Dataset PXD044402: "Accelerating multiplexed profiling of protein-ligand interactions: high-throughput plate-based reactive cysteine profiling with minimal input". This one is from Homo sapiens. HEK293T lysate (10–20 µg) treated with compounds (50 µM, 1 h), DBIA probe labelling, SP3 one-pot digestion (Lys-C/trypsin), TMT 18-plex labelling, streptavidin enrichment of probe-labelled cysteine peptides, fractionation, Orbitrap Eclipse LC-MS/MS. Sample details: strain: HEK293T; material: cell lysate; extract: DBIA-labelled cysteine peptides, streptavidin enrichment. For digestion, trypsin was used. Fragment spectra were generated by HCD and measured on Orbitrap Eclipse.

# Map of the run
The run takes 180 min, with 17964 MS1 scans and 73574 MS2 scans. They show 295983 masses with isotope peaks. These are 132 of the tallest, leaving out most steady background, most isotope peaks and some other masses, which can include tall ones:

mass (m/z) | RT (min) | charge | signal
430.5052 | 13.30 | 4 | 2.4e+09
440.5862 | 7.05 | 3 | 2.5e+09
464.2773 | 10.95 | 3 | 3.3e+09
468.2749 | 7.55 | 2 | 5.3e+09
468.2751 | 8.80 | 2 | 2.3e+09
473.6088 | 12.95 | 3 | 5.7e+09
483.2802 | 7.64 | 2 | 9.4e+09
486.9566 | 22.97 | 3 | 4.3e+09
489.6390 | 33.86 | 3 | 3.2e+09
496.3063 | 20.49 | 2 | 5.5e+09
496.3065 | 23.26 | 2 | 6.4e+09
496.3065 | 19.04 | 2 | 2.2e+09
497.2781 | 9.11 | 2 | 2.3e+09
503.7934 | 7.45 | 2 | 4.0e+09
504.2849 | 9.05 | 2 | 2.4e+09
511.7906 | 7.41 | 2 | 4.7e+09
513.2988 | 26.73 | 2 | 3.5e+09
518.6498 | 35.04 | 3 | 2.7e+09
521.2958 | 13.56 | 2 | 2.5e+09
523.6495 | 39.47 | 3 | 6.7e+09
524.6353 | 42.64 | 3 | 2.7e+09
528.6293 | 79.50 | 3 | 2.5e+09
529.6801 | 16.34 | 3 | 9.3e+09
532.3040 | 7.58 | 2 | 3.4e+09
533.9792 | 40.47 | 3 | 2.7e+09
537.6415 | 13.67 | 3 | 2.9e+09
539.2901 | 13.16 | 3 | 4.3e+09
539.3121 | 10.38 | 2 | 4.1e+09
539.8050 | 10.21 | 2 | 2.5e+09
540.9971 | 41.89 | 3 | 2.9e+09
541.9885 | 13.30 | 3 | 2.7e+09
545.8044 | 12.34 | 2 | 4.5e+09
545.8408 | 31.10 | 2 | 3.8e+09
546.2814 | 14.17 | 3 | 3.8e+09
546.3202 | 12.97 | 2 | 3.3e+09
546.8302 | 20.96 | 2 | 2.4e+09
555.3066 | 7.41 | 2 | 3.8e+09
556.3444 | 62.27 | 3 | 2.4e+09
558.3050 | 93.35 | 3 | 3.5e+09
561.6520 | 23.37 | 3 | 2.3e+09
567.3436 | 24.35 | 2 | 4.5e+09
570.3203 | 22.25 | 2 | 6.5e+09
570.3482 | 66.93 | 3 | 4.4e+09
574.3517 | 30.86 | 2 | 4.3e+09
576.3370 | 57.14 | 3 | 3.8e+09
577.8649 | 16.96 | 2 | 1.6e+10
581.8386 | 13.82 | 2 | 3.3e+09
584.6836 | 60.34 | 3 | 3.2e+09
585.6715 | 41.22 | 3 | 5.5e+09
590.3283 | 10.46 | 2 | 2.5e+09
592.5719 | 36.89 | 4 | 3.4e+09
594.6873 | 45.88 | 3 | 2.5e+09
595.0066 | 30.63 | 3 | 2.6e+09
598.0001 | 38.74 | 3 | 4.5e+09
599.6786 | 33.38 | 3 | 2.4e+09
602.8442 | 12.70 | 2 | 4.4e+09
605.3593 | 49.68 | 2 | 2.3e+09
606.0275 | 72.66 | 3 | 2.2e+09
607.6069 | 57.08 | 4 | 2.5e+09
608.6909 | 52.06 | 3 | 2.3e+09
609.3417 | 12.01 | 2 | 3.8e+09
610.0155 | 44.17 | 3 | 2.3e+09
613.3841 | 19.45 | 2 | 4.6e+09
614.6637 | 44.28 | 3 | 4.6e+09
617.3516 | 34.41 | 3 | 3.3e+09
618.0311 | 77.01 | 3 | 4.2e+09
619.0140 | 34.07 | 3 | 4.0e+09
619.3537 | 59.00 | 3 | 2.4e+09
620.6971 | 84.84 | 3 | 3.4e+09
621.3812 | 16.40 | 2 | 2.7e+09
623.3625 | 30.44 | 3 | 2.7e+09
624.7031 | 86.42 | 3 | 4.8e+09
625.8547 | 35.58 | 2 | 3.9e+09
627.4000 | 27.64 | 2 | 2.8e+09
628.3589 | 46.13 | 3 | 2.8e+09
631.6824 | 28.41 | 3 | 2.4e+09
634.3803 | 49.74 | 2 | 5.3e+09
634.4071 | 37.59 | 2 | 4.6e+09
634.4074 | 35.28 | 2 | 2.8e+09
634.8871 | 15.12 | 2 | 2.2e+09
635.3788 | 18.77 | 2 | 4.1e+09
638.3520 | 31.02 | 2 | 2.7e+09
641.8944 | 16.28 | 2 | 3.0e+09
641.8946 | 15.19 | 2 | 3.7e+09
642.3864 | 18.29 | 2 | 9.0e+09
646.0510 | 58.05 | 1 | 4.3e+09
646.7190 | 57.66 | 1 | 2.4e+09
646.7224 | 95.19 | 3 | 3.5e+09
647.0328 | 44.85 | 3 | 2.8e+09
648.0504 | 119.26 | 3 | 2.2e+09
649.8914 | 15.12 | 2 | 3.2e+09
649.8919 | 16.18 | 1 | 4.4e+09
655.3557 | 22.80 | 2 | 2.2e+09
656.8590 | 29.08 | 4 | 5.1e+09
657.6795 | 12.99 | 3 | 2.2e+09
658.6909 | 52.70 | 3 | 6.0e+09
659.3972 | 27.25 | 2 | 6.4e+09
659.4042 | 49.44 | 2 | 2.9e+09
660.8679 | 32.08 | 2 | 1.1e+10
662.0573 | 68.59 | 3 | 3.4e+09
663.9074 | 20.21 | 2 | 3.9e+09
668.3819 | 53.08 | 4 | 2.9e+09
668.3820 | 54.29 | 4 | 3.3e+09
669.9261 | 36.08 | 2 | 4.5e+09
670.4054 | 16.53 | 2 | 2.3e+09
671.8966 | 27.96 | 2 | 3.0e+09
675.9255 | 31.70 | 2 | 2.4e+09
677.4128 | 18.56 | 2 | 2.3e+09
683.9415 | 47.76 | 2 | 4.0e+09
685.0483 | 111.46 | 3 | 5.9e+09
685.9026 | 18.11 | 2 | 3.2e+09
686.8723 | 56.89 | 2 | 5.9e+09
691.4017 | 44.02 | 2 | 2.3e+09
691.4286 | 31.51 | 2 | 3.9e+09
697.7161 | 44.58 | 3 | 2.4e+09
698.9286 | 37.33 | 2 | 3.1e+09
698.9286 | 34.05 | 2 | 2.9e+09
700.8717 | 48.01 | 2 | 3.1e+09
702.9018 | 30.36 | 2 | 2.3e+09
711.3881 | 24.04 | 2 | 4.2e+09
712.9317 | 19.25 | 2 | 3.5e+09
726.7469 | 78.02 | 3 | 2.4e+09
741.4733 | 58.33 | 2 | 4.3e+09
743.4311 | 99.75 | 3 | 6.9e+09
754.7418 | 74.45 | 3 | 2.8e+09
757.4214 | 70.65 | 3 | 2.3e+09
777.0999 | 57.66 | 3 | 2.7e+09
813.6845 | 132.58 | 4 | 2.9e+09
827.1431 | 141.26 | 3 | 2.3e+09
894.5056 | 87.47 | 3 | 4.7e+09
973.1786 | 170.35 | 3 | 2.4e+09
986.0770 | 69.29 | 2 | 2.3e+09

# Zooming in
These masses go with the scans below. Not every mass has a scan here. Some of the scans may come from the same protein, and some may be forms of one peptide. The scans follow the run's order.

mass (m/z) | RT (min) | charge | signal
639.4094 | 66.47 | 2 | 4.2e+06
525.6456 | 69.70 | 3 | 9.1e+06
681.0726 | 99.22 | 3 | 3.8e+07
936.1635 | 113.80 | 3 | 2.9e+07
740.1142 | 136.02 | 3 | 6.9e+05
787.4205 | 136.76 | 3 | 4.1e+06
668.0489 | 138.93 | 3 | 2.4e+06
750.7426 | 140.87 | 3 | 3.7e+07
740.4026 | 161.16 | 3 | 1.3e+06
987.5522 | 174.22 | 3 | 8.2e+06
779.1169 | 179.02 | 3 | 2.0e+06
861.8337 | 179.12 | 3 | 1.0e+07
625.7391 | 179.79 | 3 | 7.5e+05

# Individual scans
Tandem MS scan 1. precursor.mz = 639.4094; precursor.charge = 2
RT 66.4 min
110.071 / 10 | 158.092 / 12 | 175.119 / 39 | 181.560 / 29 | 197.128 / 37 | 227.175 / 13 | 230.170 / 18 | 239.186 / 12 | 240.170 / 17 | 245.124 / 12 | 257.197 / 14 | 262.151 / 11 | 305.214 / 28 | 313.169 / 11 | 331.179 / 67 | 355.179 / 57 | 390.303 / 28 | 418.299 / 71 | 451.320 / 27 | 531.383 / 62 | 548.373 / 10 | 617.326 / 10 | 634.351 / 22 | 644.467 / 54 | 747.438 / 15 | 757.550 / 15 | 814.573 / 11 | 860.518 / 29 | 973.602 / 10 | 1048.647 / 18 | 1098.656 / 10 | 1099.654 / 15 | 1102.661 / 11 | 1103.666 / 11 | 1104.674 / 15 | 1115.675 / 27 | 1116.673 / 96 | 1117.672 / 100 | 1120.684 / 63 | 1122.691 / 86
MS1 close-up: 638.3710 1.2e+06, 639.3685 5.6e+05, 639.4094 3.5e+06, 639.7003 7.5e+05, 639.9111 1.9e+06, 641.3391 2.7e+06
Putative peptide: (tmtpro)-LLIIGTTSR
Est. probability: 0.99
Protein: Vesicle-fusing ATPase (NSF, P46459)
Ions assigned: 175.119 = y1 +R, 262.151 = y2 +S, 634.351 = y6, 747.438 = y7 +I, 860.518 = y8 +L, 418.299 = b1 +(tmtpro)-L, 531.383 = b2 +L, 644.467 = b3 +I, 757.550 = b4 +I, 814.573 = b5 +G, 158.092 = y1-NH3, 245.124 = y2-NH3, 617.326 = y6-NH3, 390.303 = a1, 305.214 = whole tag

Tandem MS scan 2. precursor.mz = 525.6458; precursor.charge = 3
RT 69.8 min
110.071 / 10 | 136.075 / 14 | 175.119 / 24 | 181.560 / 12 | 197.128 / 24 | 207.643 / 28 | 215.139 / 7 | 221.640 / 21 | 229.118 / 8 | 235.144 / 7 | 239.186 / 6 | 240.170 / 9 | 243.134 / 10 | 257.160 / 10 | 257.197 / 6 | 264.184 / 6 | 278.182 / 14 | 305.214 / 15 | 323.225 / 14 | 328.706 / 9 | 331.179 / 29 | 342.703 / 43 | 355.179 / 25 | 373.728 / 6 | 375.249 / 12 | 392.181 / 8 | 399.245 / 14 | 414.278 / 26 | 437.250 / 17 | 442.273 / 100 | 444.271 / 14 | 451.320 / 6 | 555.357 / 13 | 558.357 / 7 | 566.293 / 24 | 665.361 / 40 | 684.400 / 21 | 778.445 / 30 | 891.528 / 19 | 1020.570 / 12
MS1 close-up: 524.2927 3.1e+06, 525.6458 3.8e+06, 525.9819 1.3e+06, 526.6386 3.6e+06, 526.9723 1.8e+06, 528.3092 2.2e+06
Putative peptide: (tmtpro)-HLELLVEYVR
Est. probability: 0.99
Protein: Ubiquinol-cytochrome c reductase complex assembly factor 1 (UQCC1, Q9NVA1)
Ions assigned: 175.119 = y1 +R, 437.250 = y3 +YV, 566.293 = y4 +E, 665.361 = y5 +V, 778.445 = y6 +L, 891.528 = y7 +L, 1020.570 = y8 +E, 442.273 = b1 +(tmtpro)-H, 221.640 = b1(2+), 555.357 = b2 +L, 278.182 = b2(2+), 684.400 = b3 +E, 342.703 = b3(2+), 399.245 = b4(2+) +L, 257.160 = y2-NH3, 414.278 = a1, 215.139 = internal LE-CO, 229.118 = internal VE, 243.134 = internal LE, 392.181 = internal VEY, 110.071 = imm. H, 136.075 = imm. Y, 305.214 = whole tag

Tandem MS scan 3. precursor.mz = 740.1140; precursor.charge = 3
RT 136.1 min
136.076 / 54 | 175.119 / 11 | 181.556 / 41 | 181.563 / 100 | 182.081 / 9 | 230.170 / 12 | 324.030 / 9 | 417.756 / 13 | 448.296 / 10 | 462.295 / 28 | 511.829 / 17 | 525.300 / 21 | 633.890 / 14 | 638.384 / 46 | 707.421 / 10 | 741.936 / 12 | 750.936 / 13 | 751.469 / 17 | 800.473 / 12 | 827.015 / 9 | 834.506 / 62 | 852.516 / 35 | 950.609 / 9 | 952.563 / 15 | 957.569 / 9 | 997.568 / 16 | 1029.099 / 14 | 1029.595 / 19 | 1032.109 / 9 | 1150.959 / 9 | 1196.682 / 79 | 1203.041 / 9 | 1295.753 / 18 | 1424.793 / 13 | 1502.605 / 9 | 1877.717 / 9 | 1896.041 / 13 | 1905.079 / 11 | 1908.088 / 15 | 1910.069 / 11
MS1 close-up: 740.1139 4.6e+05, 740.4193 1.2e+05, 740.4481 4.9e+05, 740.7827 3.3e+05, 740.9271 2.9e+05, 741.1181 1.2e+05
Putative peptide: (tmtpro)-GK(tmtpro)EVPFFSVLLFAR
Est. probability: 0.99
Protein: Ubiquitin thioesterase otulin (OTULIN, Q96BN8)
Ions assigned: 175.119 = y1 +R, 952.563 = y8, 1196.682 = y10 +PF, 1295.753 = y11 +V, 1424.793 = y12 +E, 462.295 = b3(2+) +(tmtpro)-GK(tmtpro)E, 511.829 = b4(2+) +V, 633.890 = b6(2+) +PF, 707.421 = b7(2+) +F, 750.936 = b8(2+) +S, 800.473 = b9(2+) +V, 741.936 = b8-H2O(2+)

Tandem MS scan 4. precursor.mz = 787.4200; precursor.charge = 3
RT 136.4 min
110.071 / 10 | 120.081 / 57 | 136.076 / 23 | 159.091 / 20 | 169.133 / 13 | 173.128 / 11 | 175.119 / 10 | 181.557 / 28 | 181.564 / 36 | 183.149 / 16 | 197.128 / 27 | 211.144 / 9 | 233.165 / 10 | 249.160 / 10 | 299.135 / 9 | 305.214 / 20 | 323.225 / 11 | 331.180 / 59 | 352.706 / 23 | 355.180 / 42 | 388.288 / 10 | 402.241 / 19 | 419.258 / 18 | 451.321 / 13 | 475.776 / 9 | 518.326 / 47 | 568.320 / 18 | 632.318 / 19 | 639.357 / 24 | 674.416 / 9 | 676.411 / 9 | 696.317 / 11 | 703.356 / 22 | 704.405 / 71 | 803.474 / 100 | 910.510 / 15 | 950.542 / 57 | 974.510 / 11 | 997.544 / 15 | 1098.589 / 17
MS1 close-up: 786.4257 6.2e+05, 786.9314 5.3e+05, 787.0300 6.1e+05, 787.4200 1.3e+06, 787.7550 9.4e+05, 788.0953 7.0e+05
Putative peptide: (tmtpro)-NVWVFLATSGTLAGIM(ox)GM(ox)R
Est. probability: 0.90
Protein: Transmembrane protein 14C (TMEM14C, Q9P0S9)
Ions assigned: 175.119 = y1 +R, 696.317 = y6, 419.258 = b1 +(tmtpro)-N, 518.326 = b2 +V, 704.405 = b3 +W, 803.474 = b4 +V, 950.542 = b5 +F, 632.318 = y6-CH4SO, 703.356 = y7-CH4SO, 974.510 = y10-CH4SO, 676.411 = a3, 120.081 = imm. F, 159.091 = imm. W, 305.214 = whole tag

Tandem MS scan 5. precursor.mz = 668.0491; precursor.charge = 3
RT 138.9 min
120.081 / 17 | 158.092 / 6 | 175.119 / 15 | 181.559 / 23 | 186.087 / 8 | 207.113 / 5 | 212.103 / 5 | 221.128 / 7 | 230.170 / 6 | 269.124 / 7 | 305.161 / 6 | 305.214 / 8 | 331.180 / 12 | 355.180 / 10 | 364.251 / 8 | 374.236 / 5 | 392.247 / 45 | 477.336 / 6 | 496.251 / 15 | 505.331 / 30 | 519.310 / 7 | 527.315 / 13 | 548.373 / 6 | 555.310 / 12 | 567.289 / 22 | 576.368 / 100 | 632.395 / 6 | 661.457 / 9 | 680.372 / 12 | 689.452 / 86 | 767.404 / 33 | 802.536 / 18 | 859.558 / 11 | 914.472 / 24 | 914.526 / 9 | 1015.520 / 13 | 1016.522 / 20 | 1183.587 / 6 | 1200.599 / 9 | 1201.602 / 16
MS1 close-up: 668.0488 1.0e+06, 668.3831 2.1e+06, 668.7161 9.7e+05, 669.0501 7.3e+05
Putative peptide: (tmtpro)-SLALLGQTFSLASSFR
Est. probability: 0.99
Protein: SURP and G-patch domain-containing protein 2 (SUGP2, Q8IX01)
Ions assigned: 175.119 = y1 +R, 496.251 = y4 +SSF, 567.289 = y5 +A, 680.372 = y6 +L, 767.404 = y7 +S, 914.472 = y8 +F, 1015.520 = y9 +T, 1200.599 = y11 +GQ, 392.247 = b1 +(tmtpro)-S, 505.331 = b2 +L, 576.368 = b3 +A, 689.452 = b4 +L, 802.536 = b5 +L, 859.558 = b6 +G, 158.092 = y1-NH3, 305.161 = y2-NH3, 364.251 = a1, 477.336 = a2, 548.373 = a3, 661.457 = a4, 186.087 = internal GQ, 120.081 = imm. F, 305.214 = whole tag

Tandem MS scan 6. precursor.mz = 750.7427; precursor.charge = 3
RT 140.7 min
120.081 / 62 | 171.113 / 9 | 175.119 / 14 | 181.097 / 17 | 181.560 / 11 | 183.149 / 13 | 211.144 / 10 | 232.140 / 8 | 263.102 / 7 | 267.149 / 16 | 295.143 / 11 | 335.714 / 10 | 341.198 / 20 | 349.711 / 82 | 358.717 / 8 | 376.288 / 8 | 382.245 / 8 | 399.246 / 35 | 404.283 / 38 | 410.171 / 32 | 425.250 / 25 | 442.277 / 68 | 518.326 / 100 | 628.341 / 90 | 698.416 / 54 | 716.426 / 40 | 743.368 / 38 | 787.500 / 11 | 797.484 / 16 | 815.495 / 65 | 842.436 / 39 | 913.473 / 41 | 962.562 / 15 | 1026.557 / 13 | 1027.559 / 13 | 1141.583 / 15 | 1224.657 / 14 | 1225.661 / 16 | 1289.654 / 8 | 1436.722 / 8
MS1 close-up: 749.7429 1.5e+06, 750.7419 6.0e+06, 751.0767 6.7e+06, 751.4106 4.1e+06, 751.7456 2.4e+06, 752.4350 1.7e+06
Putative peptide: (tmtpro)-VNPTVFFDIAVDGEPLGR
Est. probability: 0.99
Protein: Peptidyl-prolyl cis-trans isomerase A (PPIA, P62937)
Ions assigned: 175.119 = y1 +R, 232.140 = y2 +G, 442.277 = y4 +PL, 628.341 = y6 +GE, 743.368 = y7 +D, 842.436 = y8 +V, 913.473 = y9 +A, 1026.557 = y10 +I, 1141.583 = y11 +D, 404.283 = b1 +(tmtpro)-V, 518.326 = b2 +N, 716.426 = b4 +PT, 815.495 = b5 +V, 962.562 = b6 +F, 1224.657 = b8 +FD, 425.250 = y4-NH3, 698.416 = b4-H2O, 797.484 = b5-H2O, 376.288 = a1, 787.500 = a5, 171.113 = internal AV, 183.149 = internal PL-CO, 211.144 = internal PL, 263.102 = internal FD, 267.149 = internal FF-CO, 295.143 = internal FF, 410.171 = internal FFD, 120.081 = imm. F, 1027.559 = y10 13C, 1225.661 = b8 13C

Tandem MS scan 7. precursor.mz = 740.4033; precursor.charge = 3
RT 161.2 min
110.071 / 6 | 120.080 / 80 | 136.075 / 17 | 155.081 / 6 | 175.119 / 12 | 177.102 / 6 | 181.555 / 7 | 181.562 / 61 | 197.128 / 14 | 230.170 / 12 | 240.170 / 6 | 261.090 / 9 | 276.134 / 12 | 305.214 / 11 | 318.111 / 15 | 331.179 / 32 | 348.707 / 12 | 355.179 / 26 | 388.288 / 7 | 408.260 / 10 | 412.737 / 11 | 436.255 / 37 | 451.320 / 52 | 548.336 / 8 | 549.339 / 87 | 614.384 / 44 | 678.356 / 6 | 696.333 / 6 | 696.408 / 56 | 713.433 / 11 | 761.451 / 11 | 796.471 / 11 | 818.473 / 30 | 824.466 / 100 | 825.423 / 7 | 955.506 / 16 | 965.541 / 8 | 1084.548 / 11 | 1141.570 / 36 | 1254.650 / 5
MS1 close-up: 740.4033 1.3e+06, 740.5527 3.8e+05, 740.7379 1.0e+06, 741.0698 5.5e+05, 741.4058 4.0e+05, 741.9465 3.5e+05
Putative peptide: (tmtpro)-MIFQMEGLFGFYK(tmtpro)
Est. probability: 0.99
Protein: Mitochondrial 2-oxodicarboxylate carrier (SLC25A21, Q9BQT8)
Ions assigned: 451.320 = y1 +K(tmtpro), 614.384 = y2 +Y, 761.451 = y3 +F, 818.473 = y4 +G, 965.541 = y5 +F, 436.255 = b1 +(tmtpro)-M, 549.339 = b2 +I, 696.408 = b3 +F, 824.466 = b4 +Q, 955.506 = b5 +M, 1084.548 = b6 +E, 1141.570 = b7 +G, 1254.650 = b8 +L, 408.260 = a1, 796.471 = a4, 261.090 = internal ME, 276.134 = internal FQ, 318.111 = internal MEG, 120.080 = imm. F, 136.075 = imm. Y, 305.214 = whole tag

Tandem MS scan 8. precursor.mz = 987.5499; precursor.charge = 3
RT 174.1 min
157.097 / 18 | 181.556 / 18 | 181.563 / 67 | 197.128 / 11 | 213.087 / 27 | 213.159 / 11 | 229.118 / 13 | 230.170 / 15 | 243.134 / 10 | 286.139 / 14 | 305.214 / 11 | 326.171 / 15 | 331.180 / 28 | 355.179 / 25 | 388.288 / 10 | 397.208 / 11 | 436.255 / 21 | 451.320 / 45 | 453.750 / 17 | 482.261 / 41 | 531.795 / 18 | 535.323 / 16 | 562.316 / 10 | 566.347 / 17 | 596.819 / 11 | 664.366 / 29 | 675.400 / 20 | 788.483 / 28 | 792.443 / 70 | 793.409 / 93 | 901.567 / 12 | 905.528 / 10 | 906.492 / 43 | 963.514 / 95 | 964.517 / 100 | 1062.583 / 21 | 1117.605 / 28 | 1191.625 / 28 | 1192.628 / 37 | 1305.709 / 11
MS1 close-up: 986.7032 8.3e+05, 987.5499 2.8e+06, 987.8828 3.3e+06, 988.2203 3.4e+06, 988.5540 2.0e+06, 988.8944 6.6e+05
Putative peptide: (tmtpro)-MVEEIGVELVVLDLPDLPEDK(tmtpro)
Est. probability: 0.99
Protein: Hypoxia up-regulated protein 1 (HYOU1, Q9Y4L1)
Ions assigned: 451.320 = y1 +K(tmtpro), 566.347 = y2 +D, 792.443 = y4 +PE, 905.528 = y5 +L, 1117.605 = y7 +PD, 436.255 = b1 +(tmtpro)-M, 535.323 = b2 +V, 664.366 = b3 +E, 793.409 = b4 +E, 906.492 = b5 +I, 963.514 = b6 +G, 1062.583 = b7 +V, 1191.625 = b8 +E, 157.097 = internal GV, 213.087 = internal PD, 213.159 = internal LV, 229.118 = internal VE, 243.134 = internal EI, 286.139 = internal GVE, 326.171 = internal DLP, 305.214 = whole tag, 964.517 = b6 13C, 1192.628 = b8 13C

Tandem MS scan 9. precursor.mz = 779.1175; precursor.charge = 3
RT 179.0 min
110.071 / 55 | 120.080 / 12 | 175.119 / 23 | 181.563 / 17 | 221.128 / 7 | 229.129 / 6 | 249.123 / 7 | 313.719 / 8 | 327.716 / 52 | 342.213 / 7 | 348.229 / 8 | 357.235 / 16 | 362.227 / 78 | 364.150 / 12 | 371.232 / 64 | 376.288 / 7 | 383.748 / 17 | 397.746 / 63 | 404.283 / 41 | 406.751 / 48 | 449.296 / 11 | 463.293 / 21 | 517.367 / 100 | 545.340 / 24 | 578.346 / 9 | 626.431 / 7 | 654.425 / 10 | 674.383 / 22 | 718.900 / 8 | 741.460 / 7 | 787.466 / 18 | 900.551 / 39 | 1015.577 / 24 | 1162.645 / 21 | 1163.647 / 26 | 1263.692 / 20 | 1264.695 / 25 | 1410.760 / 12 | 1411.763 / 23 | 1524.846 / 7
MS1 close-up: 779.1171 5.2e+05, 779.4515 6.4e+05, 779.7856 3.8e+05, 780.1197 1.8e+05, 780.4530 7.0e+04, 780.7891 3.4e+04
Putative peptide: (tmtpro)-VLHSALFTFDLIESVLAR
Est. probability: 0.99
Protein: Glomulin (GLMN, Q92990)
Ions assigned: 175.119 = y1 +R, 545.340 = y5, 674.383 = y6 +E, 787.466 = y7 +I, 900.551 = y8 +L, 1015.577 = y9 +D, 1162.645 = y10 +F, 1263.692 = y11 +T, 1410.760 = y12 +F, 404.283 = b1 +(tmtpro)-V, 517.367 = b2 +L, 654.425 = b3 +H, 327.716 = b3(2+), 741.460 = b4 +S, 371.232 = b4(2+), 406.751 = b5(2+) +A, 463.293 = b6(2+) +L, 229.129 = y2-NH3, 342.213 = y3-NH3, 362.227 = b4-H2O(2+), 397.746 = b5-H2O(2+), 578.346 = b8-H2O(2+), 376.288 = a1, 626.431 = a3, 221.128 = internal FT-CO, 249.123 = internal FT, 364.150 = internal TFD, 110.071 = imm. H, 120.080 = imm. F, 1163.647 = y10 13C, 1264.695 = y11 13C

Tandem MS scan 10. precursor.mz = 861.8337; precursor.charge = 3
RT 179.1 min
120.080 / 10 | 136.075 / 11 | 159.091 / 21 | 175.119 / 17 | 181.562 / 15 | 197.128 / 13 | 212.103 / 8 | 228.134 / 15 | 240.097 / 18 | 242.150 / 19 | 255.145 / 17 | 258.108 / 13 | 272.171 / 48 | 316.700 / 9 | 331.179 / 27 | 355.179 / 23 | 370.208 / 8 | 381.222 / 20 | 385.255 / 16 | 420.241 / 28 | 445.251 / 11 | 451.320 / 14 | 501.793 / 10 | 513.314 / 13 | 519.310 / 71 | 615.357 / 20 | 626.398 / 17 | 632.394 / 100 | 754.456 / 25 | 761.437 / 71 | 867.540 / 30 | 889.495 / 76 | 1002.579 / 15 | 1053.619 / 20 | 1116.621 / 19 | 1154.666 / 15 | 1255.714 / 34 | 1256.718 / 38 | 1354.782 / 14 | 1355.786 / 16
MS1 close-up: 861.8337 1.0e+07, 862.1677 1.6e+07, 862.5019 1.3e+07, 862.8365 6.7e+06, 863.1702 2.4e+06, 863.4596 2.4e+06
Putative peptide: (tmtpro)-DVIEQLNLVTTWLQLQIPR
Est. probability: 0.99
Protein: Proteasome activator complex subunit 1 (PSME1, Q06323)
Ions assigned: 175.119 = y1 +R, 272.171 = y2 +P, 385.255 = y3 +I, 513.314 = y4 +Q, 626.398 = y5 +L, 754.456 = y6 +Q, 867.540 = y7 +L, 1053.619 = y8 +W, 1154.666 = y9 +T, 1255.714 = y10 +T, 1354.782 = y11 +V, 420.241 = b1 +(tmtpro)-D, 519.310 = b2 +V, 632.394 = b3 +I, 761.437 = b4 +E, 889.495 = b5 +Q, 1002.579 = b6 +L, 1116.621 = b7 +N, 255.145 = y2-NH3, 228.134 = internal LN, 240.097 = internal EQ-H2O, 242.150 = internal QL, 258.108 = internal EQ, 370.208 = internal QLQ, 159.091 = imm. W, 1256.718 = y10 13C, 1355.786 = y11 13C

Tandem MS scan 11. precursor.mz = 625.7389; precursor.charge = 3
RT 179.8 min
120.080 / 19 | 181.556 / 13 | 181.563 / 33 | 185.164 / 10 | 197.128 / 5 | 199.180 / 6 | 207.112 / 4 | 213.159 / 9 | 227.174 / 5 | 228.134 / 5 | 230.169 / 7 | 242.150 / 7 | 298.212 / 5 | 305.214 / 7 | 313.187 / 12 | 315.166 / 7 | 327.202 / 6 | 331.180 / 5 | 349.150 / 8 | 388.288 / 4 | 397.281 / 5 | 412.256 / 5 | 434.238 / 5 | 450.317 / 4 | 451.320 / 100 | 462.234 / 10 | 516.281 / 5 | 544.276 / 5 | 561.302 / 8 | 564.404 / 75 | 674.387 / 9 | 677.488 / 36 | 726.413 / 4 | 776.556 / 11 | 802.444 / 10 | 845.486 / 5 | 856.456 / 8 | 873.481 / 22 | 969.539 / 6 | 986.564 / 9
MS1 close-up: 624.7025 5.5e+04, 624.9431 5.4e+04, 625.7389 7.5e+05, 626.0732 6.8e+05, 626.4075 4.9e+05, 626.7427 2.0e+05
Putative peptide: FSNLVLQALLVLLK(tmtpro)
Est. probability: 0.99
Protein: Vesicle-fusing ATPase (NSF, P46459)
Ions assigned: 451.320 = y1 +K(tmtpro), 564.404 = y2 +L, 677.488 = y3 +L, 776.556 = y4 +V, 349.150 = b3 +FSN, 462.234 = b4 +L, 561.302 = b5 +V, 674.387 = b6 +L, 802.444 = b7 +Q, 873.481 = b8 +A, 986.564 = b9 +L, 544.276 = b5-NH3, 856.456 = b8-NH3, 969.539 = b9-NH3, 207.112 = a2, 434.238 = a4, 845.486 = a8, 185.164 = internal LV-CO, 199.180 = internal LL-CO, 213.159 = internal LV, 227.174 = internal LL, 228.134 = internal NL, 242.150 = internal LQ, 298.212 = internal ALL, 313.187 = internal LQA, 315.166 = internal SNL, 327.202 = internal NLV, 397.281 = internal ALLV, 412.256 = internal VLQA, 120.080 = imm. F, 305.214 = whole tag

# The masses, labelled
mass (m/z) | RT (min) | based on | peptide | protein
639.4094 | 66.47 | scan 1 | (tmtpro)-LLIIGTTSR | NSF
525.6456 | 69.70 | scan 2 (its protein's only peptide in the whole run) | (tmtpro)-HLELLVEYVR | UQCC1 (rests on one peptide)
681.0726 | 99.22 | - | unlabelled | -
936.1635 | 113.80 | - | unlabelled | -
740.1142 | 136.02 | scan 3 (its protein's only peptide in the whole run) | (tmtpro)-GK(tmtpro)EVPFFSVLLFAR | OTULIN (rests on one peptide)
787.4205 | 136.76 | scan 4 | (tmtpro)-NVWVFLATSGTLAGIM(ox)GM(ox)R | TMEM14C
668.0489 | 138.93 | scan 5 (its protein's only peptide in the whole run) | (tmtpro)-SLALLGQTFSLASSFR | SUGP2 (rests on one peptide)
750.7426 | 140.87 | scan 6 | (tmtpro)-VNPTVFFDIAVDGEPLGR | PPIA
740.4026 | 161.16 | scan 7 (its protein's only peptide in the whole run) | (tmtpro)-MIFQMEGLFGFYK(tmtpro) | SLC25A21 (rests on one peptide)
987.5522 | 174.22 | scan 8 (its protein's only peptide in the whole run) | (tmtpro)-MVEEIGVELVVLDLPDLPEDK(tmtpro) | HYOU1 (rests on one peptide)
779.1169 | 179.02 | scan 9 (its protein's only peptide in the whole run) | (tmtpro)-VLHSALFTFDLIESVLAR | GLMN (rests on one peptide)
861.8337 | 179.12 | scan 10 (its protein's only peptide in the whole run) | (tmtpro)-DVIEQLNLVTTWLQLQIPR | PSME1 (rests on one peptide)
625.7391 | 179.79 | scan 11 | FSNLVLQALLVLLK(tmtpro) | NSF

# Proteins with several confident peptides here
- Scans 1 and 11: 2 peptides of Vesicle-fusing ATPase (NSF, P46459). These scans cover residues 618-631 and 640-648 of its 744 residues.